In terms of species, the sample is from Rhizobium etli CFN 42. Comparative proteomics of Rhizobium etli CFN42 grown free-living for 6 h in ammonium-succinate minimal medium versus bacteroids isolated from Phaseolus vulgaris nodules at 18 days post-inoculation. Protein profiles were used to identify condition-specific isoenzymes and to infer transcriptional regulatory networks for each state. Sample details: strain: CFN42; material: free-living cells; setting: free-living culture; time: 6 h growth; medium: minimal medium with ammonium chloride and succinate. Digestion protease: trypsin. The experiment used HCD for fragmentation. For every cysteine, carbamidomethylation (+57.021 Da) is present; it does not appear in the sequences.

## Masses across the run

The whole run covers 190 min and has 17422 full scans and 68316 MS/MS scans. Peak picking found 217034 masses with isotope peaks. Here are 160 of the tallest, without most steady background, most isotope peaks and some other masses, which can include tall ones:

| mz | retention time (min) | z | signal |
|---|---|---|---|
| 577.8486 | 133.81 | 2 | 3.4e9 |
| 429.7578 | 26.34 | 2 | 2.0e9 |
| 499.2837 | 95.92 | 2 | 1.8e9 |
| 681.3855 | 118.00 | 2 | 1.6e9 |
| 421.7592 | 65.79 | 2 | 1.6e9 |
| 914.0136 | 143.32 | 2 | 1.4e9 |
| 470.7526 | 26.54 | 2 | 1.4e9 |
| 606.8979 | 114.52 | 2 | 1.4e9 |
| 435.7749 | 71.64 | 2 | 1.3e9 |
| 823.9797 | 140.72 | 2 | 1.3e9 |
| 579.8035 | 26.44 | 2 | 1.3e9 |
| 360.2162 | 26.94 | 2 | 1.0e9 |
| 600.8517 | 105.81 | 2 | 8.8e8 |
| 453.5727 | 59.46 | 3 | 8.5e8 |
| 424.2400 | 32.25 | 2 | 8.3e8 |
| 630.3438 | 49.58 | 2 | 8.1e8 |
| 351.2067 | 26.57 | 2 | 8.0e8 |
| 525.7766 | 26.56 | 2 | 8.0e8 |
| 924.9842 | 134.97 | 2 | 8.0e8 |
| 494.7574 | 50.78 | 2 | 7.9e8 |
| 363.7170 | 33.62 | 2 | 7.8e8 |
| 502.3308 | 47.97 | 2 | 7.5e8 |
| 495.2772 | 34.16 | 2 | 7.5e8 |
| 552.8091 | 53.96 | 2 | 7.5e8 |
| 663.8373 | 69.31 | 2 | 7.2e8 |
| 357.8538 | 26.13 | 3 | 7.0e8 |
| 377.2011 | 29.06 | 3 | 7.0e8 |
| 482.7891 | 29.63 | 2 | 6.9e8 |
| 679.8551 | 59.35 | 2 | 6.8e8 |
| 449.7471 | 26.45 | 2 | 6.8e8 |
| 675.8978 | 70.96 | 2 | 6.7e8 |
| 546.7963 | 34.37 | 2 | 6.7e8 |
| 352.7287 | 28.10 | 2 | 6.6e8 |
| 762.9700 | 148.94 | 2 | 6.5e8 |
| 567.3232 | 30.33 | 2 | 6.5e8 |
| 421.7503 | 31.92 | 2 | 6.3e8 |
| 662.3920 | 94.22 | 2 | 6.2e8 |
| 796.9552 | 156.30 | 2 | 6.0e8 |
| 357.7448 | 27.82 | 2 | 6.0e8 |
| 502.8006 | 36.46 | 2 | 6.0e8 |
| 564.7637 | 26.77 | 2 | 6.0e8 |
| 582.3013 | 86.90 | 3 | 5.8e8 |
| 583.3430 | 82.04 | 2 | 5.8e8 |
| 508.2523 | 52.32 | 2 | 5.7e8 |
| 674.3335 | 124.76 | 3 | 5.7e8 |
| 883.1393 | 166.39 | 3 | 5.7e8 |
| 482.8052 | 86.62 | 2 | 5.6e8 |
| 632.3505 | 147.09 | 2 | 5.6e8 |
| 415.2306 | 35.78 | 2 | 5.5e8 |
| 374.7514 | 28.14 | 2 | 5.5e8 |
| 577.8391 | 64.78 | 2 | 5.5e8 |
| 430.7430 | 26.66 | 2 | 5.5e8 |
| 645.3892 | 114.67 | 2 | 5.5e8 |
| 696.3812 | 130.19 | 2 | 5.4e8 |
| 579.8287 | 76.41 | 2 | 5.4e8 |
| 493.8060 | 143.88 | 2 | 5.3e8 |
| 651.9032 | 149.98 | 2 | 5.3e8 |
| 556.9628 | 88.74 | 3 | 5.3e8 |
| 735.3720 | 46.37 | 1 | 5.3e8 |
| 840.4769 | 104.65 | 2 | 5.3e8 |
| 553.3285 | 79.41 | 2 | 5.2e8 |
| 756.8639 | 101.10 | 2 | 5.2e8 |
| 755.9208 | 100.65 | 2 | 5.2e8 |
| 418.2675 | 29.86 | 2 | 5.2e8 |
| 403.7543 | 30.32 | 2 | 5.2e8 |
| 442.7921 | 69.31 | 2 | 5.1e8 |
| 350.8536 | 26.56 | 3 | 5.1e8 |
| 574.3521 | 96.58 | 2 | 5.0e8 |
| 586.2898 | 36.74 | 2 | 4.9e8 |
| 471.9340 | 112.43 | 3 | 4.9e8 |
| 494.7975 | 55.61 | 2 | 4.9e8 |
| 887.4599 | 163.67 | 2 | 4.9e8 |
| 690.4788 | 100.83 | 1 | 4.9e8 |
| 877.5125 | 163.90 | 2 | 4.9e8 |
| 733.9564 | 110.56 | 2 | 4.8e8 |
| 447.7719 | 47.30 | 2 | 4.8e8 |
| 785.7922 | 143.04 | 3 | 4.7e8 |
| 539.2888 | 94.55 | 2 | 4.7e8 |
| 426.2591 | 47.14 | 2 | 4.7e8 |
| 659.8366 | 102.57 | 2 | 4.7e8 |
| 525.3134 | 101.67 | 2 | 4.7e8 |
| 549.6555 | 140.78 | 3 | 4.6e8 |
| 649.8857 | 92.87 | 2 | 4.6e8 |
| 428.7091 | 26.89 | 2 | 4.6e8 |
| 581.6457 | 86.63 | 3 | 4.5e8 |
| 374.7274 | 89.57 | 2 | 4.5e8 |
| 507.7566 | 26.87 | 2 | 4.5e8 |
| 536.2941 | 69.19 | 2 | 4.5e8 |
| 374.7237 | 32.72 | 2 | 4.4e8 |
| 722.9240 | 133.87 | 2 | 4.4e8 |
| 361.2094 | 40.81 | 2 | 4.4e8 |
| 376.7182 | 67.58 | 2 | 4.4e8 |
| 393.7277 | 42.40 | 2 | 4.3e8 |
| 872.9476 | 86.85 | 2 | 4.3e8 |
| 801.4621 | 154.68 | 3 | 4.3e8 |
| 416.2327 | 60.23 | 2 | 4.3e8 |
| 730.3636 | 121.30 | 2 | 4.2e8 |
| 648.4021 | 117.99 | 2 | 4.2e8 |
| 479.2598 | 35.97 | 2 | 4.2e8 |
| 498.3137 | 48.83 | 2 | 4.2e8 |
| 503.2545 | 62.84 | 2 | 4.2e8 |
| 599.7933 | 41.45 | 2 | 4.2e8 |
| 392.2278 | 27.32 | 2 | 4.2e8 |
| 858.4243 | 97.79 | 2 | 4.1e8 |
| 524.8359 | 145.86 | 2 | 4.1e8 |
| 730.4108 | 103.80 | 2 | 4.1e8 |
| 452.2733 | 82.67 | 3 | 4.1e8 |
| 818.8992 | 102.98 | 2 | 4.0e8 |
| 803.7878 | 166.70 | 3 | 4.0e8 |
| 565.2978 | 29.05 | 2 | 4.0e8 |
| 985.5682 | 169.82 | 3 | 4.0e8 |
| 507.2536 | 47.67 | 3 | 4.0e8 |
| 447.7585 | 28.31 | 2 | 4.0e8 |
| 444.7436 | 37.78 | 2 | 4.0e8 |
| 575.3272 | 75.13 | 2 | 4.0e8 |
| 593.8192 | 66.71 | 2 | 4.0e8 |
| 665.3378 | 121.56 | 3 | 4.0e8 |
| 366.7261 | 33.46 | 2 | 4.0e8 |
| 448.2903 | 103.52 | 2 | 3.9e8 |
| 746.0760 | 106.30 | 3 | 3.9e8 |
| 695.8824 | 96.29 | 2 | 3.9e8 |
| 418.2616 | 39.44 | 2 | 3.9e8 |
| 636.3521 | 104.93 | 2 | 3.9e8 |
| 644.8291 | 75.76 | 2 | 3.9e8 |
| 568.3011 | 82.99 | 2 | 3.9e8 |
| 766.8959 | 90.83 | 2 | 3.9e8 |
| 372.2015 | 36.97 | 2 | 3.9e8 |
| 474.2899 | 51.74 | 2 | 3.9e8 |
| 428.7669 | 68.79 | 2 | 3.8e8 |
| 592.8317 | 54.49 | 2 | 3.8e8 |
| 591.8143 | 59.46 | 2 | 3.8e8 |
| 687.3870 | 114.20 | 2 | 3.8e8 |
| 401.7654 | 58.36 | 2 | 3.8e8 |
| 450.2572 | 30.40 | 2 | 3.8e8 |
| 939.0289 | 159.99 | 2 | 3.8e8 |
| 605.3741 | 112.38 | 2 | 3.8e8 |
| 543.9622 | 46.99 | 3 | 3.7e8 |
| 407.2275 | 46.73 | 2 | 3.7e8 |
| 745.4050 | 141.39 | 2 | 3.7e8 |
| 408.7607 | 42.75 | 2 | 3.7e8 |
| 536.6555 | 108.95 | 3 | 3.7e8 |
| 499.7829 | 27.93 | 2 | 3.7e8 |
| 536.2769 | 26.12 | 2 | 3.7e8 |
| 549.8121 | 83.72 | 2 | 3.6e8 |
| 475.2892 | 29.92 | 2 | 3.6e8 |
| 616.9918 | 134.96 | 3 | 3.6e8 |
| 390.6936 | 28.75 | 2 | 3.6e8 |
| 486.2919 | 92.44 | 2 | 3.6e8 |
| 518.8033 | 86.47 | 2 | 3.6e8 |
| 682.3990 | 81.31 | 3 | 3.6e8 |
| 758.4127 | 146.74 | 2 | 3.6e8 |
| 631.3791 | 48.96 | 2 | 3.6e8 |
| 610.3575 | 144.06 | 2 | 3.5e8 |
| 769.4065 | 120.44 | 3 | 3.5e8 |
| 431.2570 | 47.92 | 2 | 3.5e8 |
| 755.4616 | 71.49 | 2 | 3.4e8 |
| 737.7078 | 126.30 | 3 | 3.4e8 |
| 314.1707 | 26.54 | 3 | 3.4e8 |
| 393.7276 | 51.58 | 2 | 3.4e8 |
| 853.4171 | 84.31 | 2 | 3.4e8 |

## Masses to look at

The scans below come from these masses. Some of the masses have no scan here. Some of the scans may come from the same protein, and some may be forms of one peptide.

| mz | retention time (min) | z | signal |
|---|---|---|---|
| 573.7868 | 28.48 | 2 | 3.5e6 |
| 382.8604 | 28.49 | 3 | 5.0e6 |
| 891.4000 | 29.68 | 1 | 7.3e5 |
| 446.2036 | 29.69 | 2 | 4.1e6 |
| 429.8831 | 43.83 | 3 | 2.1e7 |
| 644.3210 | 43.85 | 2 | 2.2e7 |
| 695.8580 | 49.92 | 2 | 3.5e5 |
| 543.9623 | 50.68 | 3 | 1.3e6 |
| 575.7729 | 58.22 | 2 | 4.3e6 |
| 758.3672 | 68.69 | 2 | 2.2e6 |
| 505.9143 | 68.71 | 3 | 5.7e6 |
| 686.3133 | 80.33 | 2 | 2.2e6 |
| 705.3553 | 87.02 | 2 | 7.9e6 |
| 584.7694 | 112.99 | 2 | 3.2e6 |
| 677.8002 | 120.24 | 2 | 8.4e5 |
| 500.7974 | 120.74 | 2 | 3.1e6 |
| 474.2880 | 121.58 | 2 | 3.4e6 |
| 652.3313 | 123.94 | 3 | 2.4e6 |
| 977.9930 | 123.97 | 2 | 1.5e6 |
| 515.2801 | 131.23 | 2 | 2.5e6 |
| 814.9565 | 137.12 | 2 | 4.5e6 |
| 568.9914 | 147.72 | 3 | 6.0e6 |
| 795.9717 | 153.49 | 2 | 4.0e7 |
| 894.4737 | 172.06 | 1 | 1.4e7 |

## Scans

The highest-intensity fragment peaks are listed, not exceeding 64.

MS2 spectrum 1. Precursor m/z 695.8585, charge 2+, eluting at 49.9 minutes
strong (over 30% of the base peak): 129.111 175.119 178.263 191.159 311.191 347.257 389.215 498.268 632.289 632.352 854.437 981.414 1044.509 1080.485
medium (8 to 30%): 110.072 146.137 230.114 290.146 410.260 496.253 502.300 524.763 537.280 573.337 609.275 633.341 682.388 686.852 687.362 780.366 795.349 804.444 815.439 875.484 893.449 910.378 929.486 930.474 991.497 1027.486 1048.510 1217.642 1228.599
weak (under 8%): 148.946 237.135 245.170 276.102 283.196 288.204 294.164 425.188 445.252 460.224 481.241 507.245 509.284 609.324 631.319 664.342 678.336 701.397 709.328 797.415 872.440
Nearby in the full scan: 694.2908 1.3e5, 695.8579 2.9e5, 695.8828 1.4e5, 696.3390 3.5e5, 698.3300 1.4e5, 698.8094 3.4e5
Proposed peptide: AGTLGHGDALPPER
Certainty: confident
Source protein: Probable transcriptional regulator protein (RHE_CH02900, Q2K668)
Ions assigned: 110.07 (H immonium) | 175.12 (y1) | 230.11 (b3) | 481.24 (y4-17) | 496.25 (y9^2) | 498.27 (y4) | 509.28 (a6) | 524.76 (y10^2) | 537.28 (b6) | 682.39 (y6) | 686.85 (p-18^2) | 709.33 (b8) | 780.37 (b9) | 797.42 (y7) | 854.44 (y8) | 893.45 (b10) | 991.50 (y9) | 1048.51 (y10)

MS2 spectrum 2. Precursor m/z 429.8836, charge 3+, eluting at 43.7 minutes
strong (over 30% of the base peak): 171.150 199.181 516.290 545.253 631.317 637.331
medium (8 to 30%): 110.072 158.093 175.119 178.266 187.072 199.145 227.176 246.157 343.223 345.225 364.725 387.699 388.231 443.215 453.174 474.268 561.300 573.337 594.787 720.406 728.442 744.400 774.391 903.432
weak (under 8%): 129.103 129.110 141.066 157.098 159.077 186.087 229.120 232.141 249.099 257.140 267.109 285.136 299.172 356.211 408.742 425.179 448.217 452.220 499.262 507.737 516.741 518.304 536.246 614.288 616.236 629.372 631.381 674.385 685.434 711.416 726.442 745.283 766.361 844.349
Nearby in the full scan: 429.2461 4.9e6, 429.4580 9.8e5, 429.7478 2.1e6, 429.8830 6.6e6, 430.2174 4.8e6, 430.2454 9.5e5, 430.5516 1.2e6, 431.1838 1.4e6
Proposed peptide: VVGEEHYEVAR
Certainty: confident
Source protein: ATP synthase subunit beta (atpD, Q2K3H0)
Ions assigned: 110.07 (H immonium) | 129.10 (internal VG-28) | 157.10 (internal VG) | 158.09 (y1-17) | 159.08 (internal GE-28) | 171.15 (a2) | 175.12 (y1) | 187.07 (internal GE) | 199.15 (b2) | 229.12 (internal EV) | 246.16 (y2) | 249.10 (internal EH-18) | 267.11 (internal EH) | 345.23 (y3) | 387.70 (y6^2) | 443.22 (y7-18^2) | 452.22 (y7^2) | 453.17 (internal GEEH) | 474.27 (y4) | 507.74 (y8-18^2) | 516.74 (y8^2) | 536.25 (y9-18^2) | 545.25 (y9^2) | 594.79 (y10^2) | 637.33 (y5) | 774.39 (y6) | 903.43 (y7)

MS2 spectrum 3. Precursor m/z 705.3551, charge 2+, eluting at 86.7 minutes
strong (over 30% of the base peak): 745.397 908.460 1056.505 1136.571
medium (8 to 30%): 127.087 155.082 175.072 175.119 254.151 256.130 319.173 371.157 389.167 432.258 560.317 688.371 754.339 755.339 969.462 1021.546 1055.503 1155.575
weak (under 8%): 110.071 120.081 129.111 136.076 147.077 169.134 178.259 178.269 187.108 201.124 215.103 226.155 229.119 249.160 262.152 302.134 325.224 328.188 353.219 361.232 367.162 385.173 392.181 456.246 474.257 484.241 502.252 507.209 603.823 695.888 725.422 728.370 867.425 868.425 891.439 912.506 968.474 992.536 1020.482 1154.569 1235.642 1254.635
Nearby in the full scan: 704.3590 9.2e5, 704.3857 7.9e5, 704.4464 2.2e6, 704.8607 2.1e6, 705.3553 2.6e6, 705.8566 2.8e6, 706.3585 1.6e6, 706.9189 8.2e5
Proposed peptide: SSVDLYGQQIGSR
Certainty: confident
Source protein: Myo-inositol catabolism, sugar kinase protein (iolC, Q2KAI8)
Ions assigned: 136.08 (Y immonium) | 147.08 (a2) | 175.07 (b2) | 175.12 (y1) | 187.11 (internal SV) | 201.12 (internal DL-28) | 215.10 (internal VD) | 229.12 (internal DL) | 256.13 (b3-18) | 262.15 (y2) | 302.13 (internal SVD) | 319.17 (y3) | 328.19 (internal VDL) | 371.16 (b4-18) | 389.17 (b4) | 392.18 (internal DLY) | 432.26 (y4) | 474.26 (a5) | 484.24 (b5-18) | 502.25 (b5) | 560.32 (y5) | 688.37 (y6) | 728.37 (y7-17) | 745.40 (y7) | 891.44 (y8-17) | 908.46 (y8) | 1021.55 (y9) | 1136.57 (y10) | 1235.64 (y11)

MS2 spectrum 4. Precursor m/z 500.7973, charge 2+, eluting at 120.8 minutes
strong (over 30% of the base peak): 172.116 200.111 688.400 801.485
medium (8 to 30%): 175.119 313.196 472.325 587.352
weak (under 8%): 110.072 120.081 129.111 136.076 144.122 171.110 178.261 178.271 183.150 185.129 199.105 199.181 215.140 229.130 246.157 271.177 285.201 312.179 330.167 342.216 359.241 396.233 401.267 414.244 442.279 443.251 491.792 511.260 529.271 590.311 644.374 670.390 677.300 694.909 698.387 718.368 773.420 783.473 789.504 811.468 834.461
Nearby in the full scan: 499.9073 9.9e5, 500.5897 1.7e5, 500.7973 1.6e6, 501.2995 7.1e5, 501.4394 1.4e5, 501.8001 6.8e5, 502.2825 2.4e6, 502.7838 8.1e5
Proposed peptide: LLDELGLAR as its M+1 isotope
Certainty: possible
Source protein: Probable oligopeptide ABC transporter, substrate-binding protein (RHE_PE00041, Q2K036), if the peptide is right
Ions assigned: 175.12 (y1) | 199.18 (a2) | 229.13 (y2-17) | 246.16 (y2) | 342.22 (y3-17) | 359.24 (y3) | 773.42 (y7)

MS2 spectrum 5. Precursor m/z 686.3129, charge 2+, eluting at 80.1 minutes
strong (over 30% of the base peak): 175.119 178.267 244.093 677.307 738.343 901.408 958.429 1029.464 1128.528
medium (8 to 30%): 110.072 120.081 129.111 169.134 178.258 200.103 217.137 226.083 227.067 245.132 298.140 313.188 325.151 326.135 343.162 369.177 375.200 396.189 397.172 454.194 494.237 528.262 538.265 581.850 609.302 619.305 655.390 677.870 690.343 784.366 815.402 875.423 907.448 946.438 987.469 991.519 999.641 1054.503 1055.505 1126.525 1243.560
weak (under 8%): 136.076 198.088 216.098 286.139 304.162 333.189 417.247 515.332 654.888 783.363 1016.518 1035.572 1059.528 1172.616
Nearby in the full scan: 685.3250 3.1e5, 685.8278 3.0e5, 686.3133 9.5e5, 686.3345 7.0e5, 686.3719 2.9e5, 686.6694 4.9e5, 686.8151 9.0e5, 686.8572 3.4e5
Proposed peptide: QDVAGYEAYAER
Certainty: confident
Source protein: Molecular chaperone protein, DnaJ family (djlA, Q2K6A7)
Ions assigned: 136.08 (Y immonium) | 175.12 (y1) | 216.10 (a2) | 226.08 (b2-18) | 227.07 (b2-17) | 244.09 (b2) | 286.14 (internal DVA) | 304.16 (y2) | 325.15 (b3-18) | 326.14 (b3-17) | 343.16 (b3) | 375.20 (y3) | 396.19 (b4-18) | 397.17 (b4-17) | 454.19 (b5-17) | 538.27 (y4) | 609.30 (y5) | 677.31 (p-18^2) | 738.34 (y6) | 901.41 (y7) | 958.43 (y8) | 1029.46 (y9) | 1128.53 (y10) | 1243.56 (y11)
Probably mixed in: IMVHQPSGGFQGQASDIER [z=3] - 245.13 (b2) | 417.25 (y3) | 619.31 (y5) | 690.34 (y6) | 875.42 (y8) | 907.45 (b9)

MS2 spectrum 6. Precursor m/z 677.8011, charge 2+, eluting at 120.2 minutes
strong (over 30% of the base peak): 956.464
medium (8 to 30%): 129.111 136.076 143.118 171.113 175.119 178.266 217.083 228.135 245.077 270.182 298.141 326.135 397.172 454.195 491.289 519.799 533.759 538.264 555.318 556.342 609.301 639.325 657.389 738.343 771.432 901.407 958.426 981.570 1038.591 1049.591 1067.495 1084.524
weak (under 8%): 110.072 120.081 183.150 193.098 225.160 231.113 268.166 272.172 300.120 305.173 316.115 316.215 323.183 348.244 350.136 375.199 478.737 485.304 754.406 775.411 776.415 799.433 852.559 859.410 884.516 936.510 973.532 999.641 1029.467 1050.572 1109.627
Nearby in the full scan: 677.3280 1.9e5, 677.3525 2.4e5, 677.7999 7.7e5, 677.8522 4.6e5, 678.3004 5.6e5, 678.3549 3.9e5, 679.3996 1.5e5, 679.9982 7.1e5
Compared with scan 5, the neutral mass is about 17.02 Da lighter. Shared peaks include that scan's y1, y3, y4, y5, y6, y7, y8 and y9. Shifted by that mass: that scan's b3 to 326.14.
Proposed peptide: [Gln->pyro-Glu]-QDVAGYEAYAER
Certainty: confident
Source protein: Molecular chaperone protein, DnaJ family (djlA, Q2K6A7)
Ions assigned: 136.08 (Y immonium) | 175.12 (y1) | 228.14 (internal VAG) | 298.14 (a3) | 326.14 (b3) | 350.14 (internal GYE) | 375.20 (y3) | 397.17 (b4) | 454.20 (b5) | 538.26 (y4) | 609.30 (y5) | 738.34 (y6) | 901.41 (y7) | 958.43 (y8) | 1029.47 (y9)

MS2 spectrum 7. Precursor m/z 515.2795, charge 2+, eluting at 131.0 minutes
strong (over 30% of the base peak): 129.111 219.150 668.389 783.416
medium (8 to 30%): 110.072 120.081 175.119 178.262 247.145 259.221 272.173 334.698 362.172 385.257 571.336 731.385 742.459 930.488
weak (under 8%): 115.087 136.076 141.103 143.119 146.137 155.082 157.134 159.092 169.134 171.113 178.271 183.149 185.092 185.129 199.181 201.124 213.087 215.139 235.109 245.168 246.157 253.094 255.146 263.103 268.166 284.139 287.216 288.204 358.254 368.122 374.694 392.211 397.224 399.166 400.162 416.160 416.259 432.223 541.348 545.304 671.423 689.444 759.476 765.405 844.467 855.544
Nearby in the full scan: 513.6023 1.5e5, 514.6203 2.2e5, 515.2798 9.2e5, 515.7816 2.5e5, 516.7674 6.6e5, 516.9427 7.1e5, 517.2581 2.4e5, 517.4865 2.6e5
Proposed peptide: VFDPWLPR
Certainty: confident
Source protein: Probable phosphoglycerate oxidoreductase protein (RHE_PB00144, Q2K273)
Ions assigned: 120.08 (F immonium) | 159.09 (W immonium) | 175.12 (y1) | 185.09 (internal DP-28) | 213.09 (internal DP) | 219.15 (a2) | 235.11 (internal FD-28) | 247.15 (b2) | 255.15 (y2-17) | 263.10 (internal FD) | 272.17 (y2) | 284.14 (internal PW) | 334.70 (y5^2) | 362.17 (b3) | 385.26 (y3) | 392.21 (y6^2) | 397.22 (internal PWL) | 399.17 (internal DPW) | 571.34 (y4) | 668.39 (y5) | 765.41 (y6-18) | 783.42 (y6) | 930.49 (y7)

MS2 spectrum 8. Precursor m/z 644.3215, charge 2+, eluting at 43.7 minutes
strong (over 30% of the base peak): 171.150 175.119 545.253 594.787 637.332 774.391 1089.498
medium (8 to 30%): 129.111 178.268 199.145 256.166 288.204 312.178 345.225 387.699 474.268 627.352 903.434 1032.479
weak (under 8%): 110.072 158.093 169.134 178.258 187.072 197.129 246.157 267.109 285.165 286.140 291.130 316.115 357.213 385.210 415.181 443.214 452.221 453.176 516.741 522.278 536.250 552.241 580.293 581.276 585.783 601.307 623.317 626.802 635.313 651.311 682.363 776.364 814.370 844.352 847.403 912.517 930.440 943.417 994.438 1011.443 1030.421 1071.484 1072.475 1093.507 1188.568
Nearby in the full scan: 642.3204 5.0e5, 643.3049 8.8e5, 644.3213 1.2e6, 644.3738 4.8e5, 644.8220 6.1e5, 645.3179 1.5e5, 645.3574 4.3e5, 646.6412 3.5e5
The same neutral mass as scan 2, in a different charge state and at about the same time. The peaks in common include scan 2's y5, y6, y6^2, y7, y7^2, y8^2, y9^2 and y10^2.
Proposed peptide: VVGEEHYEVAR
Certainty: confident
Source protein: ATP synthase subunit beta (atpD, Q2K3H0)
Ions assigned: 110.07 (H immonium) | 158.09 (y1-17) | 171.15 (a2) | 175.12 (y1) | 187.07 (internal GE) | 199.15 (b2) | 246.16 (y2) | 256.17 (b3) | 267.11 (internal EH) | 286.14 (internal VGE) | 316.12 (internal GEE) | 345.23 (y3) | 357.21 (a4) | 385.21 (b4) | 387.70 (y6^2) | 415.18 (internal VGEE) | 443.21 (y7-18^2) | 452.22 (y7^2) | 453.18 (internal GEEH) | 474.27 (y4) | 516.74 (y8^2) | 536.25 (y9-18^2) | 545.25 (y9^2) | 585.78 (y10-18^2) | 594.79 (y10^2) | 623.32 (a6) | 635.31 (p-18^2) | 637.33 (y5) | 651.31 (b6) | 774.39 (y6) | 814.37 (b7) | 903.43 (y7) | 943.42 (b8) | 1032.48 (y8) | 1071.48 (y9-18) | 1072.48 (y9-17) | 1089.50 (y9) | 1188.57 (y10)

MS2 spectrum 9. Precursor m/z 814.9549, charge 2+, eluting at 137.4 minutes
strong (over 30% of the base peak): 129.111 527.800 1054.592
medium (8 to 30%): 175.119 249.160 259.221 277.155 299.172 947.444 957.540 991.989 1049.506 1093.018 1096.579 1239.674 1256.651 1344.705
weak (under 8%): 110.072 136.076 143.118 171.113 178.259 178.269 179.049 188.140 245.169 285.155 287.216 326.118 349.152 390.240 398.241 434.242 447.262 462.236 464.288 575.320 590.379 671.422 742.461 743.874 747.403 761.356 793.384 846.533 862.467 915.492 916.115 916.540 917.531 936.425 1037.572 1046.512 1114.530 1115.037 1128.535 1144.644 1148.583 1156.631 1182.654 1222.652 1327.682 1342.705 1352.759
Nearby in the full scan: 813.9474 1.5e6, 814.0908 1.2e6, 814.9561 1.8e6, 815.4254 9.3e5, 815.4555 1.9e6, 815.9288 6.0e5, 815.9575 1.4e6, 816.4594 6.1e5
Proposed peptide: YIIGQPPLSAETLAR
Certainty: confident
Source protein: Probable phosphoglycerate oxidoreductase protein (RHE_PB00144, Q2K273)
Ions assigned: 136.08 (Y immonium) | 143.12 (internal IG-28) | 171.11 (internal IG) | 175.12 (y1) | 249.16 (a2) | 277.16 (b2) | 299.17 (internal IGQ) | 390.24 (b3) | 447.26 (b4) | 527.80 (y10^2) | 575.32 (b5) | 747.40 (y7) | 957.54 (y9) | 1037.57 (y10-17) | 1054.59 (y10) | 1182.65 (y11) | 1222.65 (y12-17) | 1239.67 (y12) | 1352.76 (y13)

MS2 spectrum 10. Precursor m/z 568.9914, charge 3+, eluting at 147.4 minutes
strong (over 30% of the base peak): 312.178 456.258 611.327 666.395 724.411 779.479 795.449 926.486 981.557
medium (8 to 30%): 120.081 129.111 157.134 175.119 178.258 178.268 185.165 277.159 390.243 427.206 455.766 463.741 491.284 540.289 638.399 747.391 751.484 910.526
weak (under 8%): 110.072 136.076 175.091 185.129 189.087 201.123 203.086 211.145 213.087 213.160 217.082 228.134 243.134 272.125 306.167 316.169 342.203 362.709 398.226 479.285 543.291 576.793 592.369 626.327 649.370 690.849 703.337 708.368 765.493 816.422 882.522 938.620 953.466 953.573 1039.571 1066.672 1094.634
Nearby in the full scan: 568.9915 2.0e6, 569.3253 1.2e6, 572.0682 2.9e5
Proposed peptide: RGEIPLLMALAIDHR
Certainty: confident
Source protein: Myo-inositol catabolism, sugar kinase protein (iolC, Q2KAI8)
Ions assigned: 110.07 (H immonium) | 157.13 (internal AL-28) | 175.09 (internal MA-28) | 175.12 (y1) | 185.13 (internal AL) | 203.09 (internal MA) | 211.15 (internal IP) | 243.13 (internal EI) | 277.16 (b5^2) | 306.17 (y5^2) | 312.18 (y2) | 316.17 (internal LMA) | 362.71 (y6^2) | 390.24 (b7^2) | 398.23 (y7^2) | 427.21 (y3) | 455.77 (b8^2) | 456.26 (b4) | 491.28 (b9^2) | 540.29 (y4) | 611.33 (y5) | 638.40 (a6) | 649.37 (b6-17) | 666.40 (b6) | 724.41 (y6) | 751.48 (a7) | 779.48 (b7) | 795.45 (y7) | 882.52 (a8) | 910.53 (b8) | 926.49 (y8) | 981.56 (b9) | 1039.57 (y9) | 1094.63 (b10)

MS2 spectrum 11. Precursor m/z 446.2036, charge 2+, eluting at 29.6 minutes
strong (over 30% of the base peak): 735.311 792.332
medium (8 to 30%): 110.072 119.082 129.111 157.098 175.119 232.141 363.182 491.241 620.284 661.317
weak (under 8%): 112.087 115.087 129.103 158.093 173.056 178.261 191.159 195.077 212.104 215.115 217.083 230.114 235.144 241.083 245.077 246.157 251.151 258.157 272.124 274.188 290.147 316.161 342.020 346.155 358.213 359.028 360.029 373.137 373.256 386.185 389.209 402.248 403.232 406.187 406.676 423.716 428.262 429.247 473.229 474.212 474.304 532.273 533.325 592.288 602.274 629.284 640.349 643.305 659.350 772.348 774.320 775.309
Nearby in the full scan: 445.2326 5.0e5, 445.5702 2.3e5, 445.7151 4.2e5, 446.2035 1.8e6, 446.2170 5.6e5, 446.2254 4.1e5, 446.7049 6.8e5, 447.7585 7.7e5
Proposed peptide: VGDEQMGR
Certainty: confident
Source protein: Myo-inositol catabolism, sugar kinase protein (iolC, Q2KAI8)
Ions assigned: 112.09 (R-17 immonium) | 129.10 (a2) | 157.10 (b2) | 158.09 (y1-17) | 173.06 (internal GD) | 175.12 (y1) | 215.12 (y2-17) | 217.08 (internal DE-28) | 232.14 (y2) | 245.08 (internal DE) | 272.12 (b3) | 346.16 (y3-17) | 363.18 (y3) | 373.14 (internal DEQ) | 473.23 (y4-18) | 474.21 (y4-17) | 491.24 (y4) | 602.27 (y5-18) | 620.28 (y5) | 735.31 (y6) | 774.32 (y7-18) | 775.31 (y7-17) | 792.33 (y7)

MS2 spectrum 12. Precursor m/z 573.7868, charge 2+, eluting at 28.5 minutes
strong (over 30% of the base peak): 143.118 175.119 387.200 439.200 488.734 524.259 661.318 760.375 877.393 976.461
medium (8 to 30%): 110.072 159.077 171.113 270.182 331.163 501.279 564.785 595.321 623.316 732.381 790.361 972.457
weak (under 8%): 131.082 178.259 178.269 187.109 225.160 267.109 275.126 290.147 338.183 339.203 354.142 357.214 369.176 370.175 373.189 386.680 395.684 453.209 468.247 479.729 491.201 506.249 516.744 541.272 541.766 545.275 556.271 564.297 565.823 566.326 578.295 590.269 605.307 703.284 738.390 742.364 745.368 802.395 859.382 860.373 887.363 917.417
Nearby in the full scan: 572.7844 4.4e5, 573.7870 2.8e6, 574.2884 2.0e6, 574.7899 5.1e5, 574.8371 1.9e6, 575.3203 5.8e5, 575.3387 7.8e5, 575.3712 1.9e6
Proposed peptide: GLVSEHHPDR
Certainty: confident
Source protein: Molecular chaperone protein, DnaJ family (djlA, Q2K6A7)
Ions assigned: 110.07 (H immonium) | 143.12 (a2) | 171.11 (b2) | 175.12 (y1) | 187.11 (internal VS) | 267.11 (internal EH) | 270.18 (b3) | 275.13 (internal HH) | 290.15 (y2) | 331.16 (y5^2) | 339.20 (b4-18) | 354.14 (internal SEH) | 357.21 (b4) | 370.18 (y3-17) | 386.68 (y6-18^2) | 387.20 (y3) | 395.68 (y6^2) | 439.20 (y7^2) | 453.21 (internal VSEH) | 468.25 (b5-18) | 479.73 (y8-18^2) | 488.73 (y8^2) | 491.20 (internal SEHH) | 506.25 (y4-18) | 524.26 (y4) | 545.28 (y9^2) | 564.79 (p-18^2) | 595.32 (a6) | 605.31 (b6-18) | 623.32 (b6) | 661.32 (y5) | 732.38 (a7) | 742.36 (b7-18) | 760.38 (b7) | 790.36 (y6) | 859.38 (y7-18) | 860.37 (y7-17) | 877.39 (y7) | 972.46 (b9) | 976.46 (y8)

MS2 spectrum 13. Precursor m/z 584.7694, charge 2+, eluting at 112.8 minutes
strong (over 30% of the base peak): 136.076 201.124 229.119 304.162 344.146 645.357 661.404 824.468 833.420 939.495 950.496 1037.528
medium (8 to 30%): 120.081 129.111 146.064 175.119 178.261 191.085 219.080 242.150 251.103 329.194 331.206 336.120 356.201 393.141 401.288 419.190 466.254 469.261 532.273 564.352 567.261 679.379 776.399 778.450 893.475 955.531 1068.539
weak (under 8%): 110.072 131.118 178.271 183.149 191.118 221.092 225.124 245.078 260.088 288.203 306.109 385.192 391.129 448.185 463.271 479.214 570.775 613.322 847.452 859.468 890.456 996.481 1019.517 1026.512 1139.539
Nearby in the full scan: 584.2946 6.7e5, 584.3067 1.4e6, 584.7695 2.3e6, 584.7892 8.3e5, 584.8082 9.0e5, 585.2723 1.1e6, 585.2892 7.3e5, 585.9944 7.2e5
Proposed peptide: DGYGMLIDER
Certainty: confident
Source protein: Myo-inositol catabolism, sugar kinase protein (iolC, Q2KAI8)
Ions assigned: 136.08 (Y immonium) | 175.12 (y1) | 304.16 (y2) | 336.12 (b3) | 393.14 (b4) | 419.19 (y3) | 532.27 (y4) | 645.36 (y5) | 776.40 (y6) | 833.42 (y7) | 996.48 (y8)
Probably mixed in: VEDYPYLLR [z=2] - 229.12 (b2) | 288.20 (y2) | 344.15 (b3) | 401.29 (y3) | 564.35 (y4) | 661.40 (y5) | 824.47 (y6) | 939.50 (y7) | 1068.54 (y8)

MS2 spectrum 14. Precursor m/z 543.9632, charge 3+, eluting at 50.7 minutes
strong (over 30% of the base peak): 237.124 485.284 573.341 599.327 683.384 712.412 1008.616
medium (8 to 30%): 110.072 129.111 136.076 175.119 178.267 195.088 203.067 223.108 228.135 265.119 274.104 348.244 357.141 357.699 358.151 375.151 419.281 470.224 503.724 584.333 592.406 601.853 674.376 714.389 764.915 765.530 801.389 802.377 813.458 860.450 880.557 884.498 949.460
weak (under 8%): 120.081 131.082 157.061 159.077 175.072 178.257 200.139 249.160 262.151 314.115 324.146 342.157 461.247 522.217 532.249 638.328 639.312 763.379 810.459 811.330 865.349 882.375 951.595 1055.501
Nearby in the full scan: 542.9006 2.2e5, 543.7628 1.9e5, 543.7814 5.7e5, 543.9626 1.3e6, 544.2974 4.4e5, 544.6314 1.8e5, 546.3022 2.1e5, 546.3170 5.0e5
Proposed peptide: none found
Seems to contain ions of: SDATLNPGGVR [z=2] - 175.12 (y1) | 203.07 (b2) | 274.10 (b3) | 375.15 (b4) | 485.28 (y5) | 599.33 (y6) | 712.41 (y7) | 813.46 (y8) | 884.50 (y9)

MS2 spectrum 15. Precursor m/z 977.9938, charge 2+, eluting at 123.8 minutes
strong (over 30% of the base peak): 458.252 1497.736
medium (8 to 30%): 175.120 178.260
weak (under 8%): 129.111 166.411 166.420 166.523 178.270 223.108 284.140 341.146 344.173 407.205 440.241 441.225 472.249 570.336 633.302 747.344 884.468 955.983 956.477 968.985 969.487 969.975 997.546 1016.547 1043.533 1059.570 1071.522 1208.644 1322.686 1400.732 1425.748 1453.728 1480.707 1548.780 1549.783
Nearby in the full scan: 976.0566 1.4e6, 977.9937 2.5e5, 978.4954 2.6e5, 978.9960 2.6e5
Proposed peptide: SYRPENPNLPTLDPWR
Certainty: probable
Source protein: Probable oligopeptide ABC transporter, substrate-binding protein (RHE_PE00041, Q2K036)
Ions assigned: 175.12 (y1) | 223.11 (a2) | 284.14 (internal PW) | 341.15 (internal PEN) | 344.17 (y2-17) | 407.21 (b3) | 440.24 (y3-18) | 441.23 (y3-17) | 458.25 (y3) | 633.30 (b5) | 747.34 (b6) | 884.47 (y7) | 968.99 (p-18^2) | 969.49 (p-17^2) | 997.55 (y8) | 1043.53 (a9) | 1071.52 (b9) | 1208.64 (y10) | 1322.69 (y11) | 1480.71 (b13-17) | 1497.74 (b13) | 1548.78 (y13) | 1549.78 (y13 M+1)

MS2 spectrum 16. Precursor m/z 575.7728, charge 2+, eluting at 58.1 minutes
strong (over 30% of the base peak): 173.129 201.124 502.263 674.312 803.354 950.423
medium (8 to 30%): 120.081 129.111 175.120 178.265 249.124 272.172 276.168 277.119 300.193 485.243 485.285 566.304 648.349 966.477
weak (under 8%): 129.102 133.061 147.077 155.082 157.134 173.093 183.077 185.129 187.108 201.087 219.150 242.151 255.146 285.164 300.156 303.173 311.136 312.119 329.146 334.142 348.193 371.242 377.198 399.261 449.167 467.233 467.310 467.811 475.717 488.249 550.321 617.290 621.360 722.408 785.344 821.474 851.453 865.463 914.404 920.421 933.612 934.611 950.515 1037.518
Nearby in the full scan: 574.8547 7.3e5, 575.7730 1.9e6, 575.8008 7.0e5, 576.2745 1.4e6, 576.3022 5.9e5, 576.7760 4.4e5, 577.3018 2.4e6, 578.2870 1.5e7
Proposed peptide: TVFEGDPETR
Certainty: confident
Source protein: Molecular chaperone protein, DnaJ family (djlA, Q2K6A7)
Ions assigned: 120.08 (F immonium) | 173.13 (a2) | 175.12 (y1) | 201.12 (b2) | 249.12 (internal FE-28) | 276.17 (y2) | 277.12 (internal FE) | 329.15 (y6-17^2) | 334.14 (internal FEG) | 348.19 (b3) | 449.17 (internal FEGD) | 475.72 (y8^2) | 502.26 (y4) | 617.29 (y5) | 674.31 (y6) | 785.34 (y7-18) | 803.35 (y7) | 950.42 (y8)

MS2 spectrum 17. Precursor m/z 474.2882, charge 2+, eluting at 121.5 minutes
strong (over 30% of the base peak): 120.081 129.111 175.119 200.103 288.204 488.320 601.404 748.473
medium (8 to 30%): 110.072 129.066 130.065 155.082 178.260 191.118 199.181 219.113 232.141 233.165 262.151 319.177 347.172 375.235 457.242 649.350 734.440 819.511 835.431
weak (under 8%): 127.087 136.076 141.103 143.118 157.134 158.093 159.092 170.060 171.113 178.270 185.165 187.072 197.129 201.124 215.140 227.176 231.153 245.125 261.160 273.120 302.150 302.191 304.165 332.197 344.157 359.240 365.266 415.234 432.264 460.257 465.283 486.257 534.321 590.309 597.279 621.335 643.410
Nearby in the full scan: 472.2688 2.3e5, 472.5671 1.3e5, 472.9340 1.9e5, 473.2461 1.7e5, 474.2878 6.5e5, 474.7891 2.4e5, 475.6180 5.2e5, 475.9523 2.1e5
Proposed peptide: GAAFILLSR
Certainty: confident
Source protein: Probable phosphoglycerate oxidoreductase protein (RHE_PB00144, Q2K273)
Ions assigned: 120.08 (F immonium) | 129.07 (b2) | 158.09 (y1-17) | 175.12 (y1) | 191.12 (internal AF-28) | 199.18 (internal IL-28) | 200.10 (b3) | 201.12 (internal LS) | 219.11 (internal AF) | 227.18 (internal IL) | 233.17 (internal FI-28) | 245.13 (y2-17) | 261.16 (internal FI) | 262.15 (y2) | 319.18 (a4) | 332.20 (internal AFI) | 347.17 (b4) | 375.24 (y3) | 432.26 (a5) | 460.26 (b5) | 465.28 (p-18^2) | 488.32 (y4) | 601.40 (y5) | 748.47 (y6) | 819.51 (y7)

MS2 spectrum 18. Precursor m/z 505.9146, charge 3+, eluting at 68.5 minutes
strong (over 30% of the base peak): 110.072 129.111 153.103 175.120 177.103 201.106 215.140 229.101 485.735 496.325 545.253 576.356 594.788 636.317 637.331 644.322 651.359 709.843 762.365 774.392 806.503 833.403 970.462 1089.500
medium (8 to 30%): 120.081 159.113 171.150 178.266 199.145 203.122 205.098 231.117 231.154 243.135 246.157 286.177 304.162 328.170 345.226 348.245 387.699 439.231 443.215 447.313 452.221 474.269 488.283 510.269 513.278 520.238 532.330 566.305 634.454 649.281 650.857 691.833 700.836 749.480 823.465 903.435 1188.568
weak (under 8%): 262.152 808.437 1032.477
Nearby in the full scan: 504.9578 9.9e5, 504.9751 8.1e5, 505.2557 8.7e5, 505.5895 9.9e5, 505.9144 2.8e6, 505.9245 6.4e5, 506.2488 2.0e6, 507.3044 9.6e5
Compared with scan 2, the neutral mass is about 228.09 Da heavier. The peaks in common include scan 2's y4, y5, y6, y6^2, y7, y7^2, y9^2 and y10^2.
Proposed peptide: PMVVGEEHYEVAR
Certainty: confident
Source protein: ATP synthase subunit beta (atpD, Q2K3H0)
Ions assigned: 110.07 (H immonium) | 171.15 (internal VV-28) | 175.12 (y1) | 199.15 (internal VV) | 201.11 (a2) | 203.12 (internal MV-28) | 229.10 (b2) | 231.12 (internal MV) | 246.16 (y2) | 328.17 (b3) | 345.23 (y3) | 387.70 (y6^2) | 443.22 (y7-18^2) | 452.22 (y7^2) | 474.27 (y4) | 545.25 (y9^2) | 594.79 (y10^2) | 637.33 (y5) | 644.32 (y11^2) | 700.84 (y12-18^2) | 709.84 (y12^2) | 774.39 (y6) | 903.44 (y7) | 1032.48 (y8) | 1089.50 (y9) | 1188.57 (y10)

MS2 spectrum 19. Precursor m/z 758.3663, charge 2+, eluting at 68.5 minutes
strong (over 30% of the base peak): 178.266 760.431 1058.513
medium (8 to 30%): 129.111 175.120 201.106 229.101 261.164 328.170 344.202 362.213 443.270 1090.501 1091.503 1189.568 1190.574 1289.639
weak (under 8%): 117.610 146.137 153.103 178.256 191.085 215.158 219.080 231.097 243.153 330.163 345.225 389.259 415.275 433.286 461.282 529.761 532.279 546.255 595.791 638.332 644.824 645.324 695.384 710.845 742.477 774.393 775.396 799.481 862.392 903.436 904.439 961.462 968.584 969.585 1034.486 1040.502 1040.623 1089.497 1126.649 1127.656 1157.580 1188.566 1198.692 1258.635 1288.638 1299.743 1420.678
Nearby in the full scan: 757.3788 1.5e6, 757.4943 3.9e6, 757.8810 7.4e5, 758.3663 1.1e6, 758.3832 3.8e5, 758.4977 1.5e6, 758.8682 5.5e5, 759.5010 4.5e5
Same neutral mass as scan 18, at another charge and at about the same time. The peaks in common include scan 18's b2, b3, y1, y3, y6, y7, y9 and y10.
Proposed peptide: PMVVGEEHYEVAR
Certainty: probable
Source protein: ATP synthase subunit beta (atpD, Q2K3H0)
Ions assigned: 175.12 (y1) | 201.11 (a2) | 229.10 (b2) | 328.17 (b3) | 345.23 (y3) | 774.39 (y6) | 903.44 (y7) | 1089.50 (y9) | 1188.57 (y10)

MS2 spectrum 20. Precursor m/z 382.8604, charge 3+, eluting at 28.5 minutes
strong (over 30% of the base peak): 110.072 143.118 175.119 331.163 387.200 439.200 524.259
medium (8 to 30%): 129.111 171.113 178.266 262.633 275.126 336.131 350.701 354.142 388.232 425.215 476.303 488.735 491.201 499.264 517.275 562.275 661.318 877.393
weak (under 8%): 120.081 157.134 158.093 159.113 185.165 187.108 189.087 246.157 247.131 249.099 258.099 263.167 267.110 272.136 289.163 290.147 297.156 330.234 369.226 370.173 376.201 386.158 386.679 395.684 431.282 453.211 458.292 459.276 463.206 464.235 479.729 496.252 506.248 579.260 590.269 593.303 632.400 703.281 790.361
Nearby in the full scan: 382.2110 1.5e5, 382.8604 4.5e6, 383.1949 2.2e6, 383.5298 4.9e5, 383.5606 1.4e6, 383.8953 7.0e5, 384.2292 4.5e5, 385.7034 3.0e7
Same neutral mass as scan 12, in a different charge state and at about the same time. Recurring here: that scan's y4, y5, y5^2, y6, y6^2, y7, y7^2 and y8^2.
Proposed peptide: GLVSEHHPDR
Certainty: confident
Source protein: Molecular chaperone protein, DnaJ family (djlA, Q2K6A7)
Ions assigned: 110.07 (H immonium) | 143.12 (a2) | 158.09 (y1-17) | 159.11 (internal VS-28) | 171.11 (b2) | 175.12 (y1) | 187.11 (internal VS) | 247.13 (internal HH-28) | 249.10 (internal EH-18) | 262.63 (y4^2) | 267.11 (internal EH) | 272.14 (y2-18) | 275.13 (internal HH) | 290.15 (y2) | 331.16 (y5^2) | 336.13 (internal SEH-18) | 354.14 (internal SEH) | 370.17 (y3-17) | 386.68 (y6-18^2) | 387.20 (y3) | 395.68 (y6^2) | 439.20 (y7^2) | 453.21 (internal VSEH) | 479.73 (y8-18^2) | 488.74 (y8^2) | 491.20 (internal SEHH) | 506.25 (y4-18) | 524.26 (y4) | 661.32 (y5) | 790.36 (y6) | 877.39 (y7)

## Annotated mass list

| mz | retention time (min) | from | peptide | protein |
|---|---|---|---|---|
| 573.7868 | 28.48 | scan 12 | GLVSEHHPDR | djlA |
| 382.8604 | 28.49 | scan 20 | GLVSEHHPDR | djlA |
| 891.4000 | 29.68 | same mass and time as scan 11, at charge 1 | VGDEQMGR | iolC |
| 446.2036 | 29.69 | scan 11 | VGDEQMGR | iolC |
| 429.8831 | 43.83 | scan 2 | VVGEEHYEVAR | atpD |
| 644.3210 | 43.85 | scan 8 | VVGEEHYEVAR | atpD |
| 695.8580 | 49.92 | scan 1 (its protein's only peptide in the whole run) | AGTLGHGDALPPER | Probable transcriptional regulator protein (Q2K668) (rests on one peptide) |
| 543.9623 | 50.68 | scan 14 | unlabelled | - |
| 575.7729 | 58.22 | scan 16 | TVFEGDPETR | djlA |
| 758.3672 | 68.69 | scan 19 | PMVVGEEHYEVAR | atpD |
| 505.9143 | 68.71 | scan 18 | PMVVGEEHYEVAR | atpD |
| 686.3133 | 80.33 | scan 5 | QDVAGYEAYAER | djlA |
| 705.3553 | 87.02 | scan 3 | SSVDLYGQQIGSR | iolC |
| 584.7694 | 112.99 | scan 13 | DGYGMLIDER | iolC |
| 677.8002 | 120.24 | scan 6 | [Gln->pyro-Glu]-QDVAGYEAYAER | djlA |
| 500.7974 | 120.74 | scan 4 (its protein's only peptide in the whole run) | LLDELGLAR as its M+1 isotope (only a guess) | Probable oligopeptide ABC transporter, substrate-binding protein (Q2K036), if the peptide is right (rests on one peptide) |
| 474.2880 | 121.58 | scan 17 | GAAFILLSR | Probable phosphoglycerate oxidoreductase protein (Q2K273) |
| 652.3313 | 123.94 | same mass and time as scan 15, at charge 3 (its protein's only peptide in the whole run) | SYRPENPNLPTLDPWR | Probable oligopeptide ABC transporter, substrate-binding protein (Q2K036) (rests on one peptide) |
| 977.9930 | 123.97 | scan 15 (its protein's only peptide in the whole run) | SYRPENPNLPTLDPWR | Probable oligopeptide ABC transporter, substrate-binding protein (Q2K036) (rests on one peptide) |
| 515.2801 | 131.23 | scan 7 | VFDPWLPR | Probable phosphoglycerate oxidoreductase protein (Q2K273) |
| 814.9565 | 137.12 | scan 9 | YIIGQPPLSAETLAR | Probable phosphoglycerate oxidoreductase protein (Q2K273) |
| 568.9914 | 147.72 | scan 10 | RGEIPLLMALAIDHR | iolC |
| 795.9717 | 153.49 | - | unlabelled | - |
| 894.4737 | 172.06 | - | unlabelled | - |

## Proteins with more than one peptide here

- Scans 2, 8, 18 and 19: 2 peptides of ATP synthase subunit beta (atpD, Q2K3H0). These scans cover residues 359-371 of its 475 residues.
- Scans 3, 10, 11 and 13: 4 peptides of Myo-inositol catabolism, sugar kinase protein (iolC, Q2KAI8). These scans cover residues 22-34, 69-76, 363-377 and 413-422 of its 644 residues.
- Scans 5, 6, 12, 16 and 20: 3 peptides of Molecular chaperone protein, DnaJ family (djlA, Q2K6A7). These scans cover residues 28-37, 91-102 and 191-200 of its 235 residues.
- Scans 7, 9 and 17: 3 peptides of Probable phosphoglycerate oxidoreductase protein (RHE_PB00144, Q2K273). These scans cover residues 57-71, 182-189 and 237-245 of its 343 residues.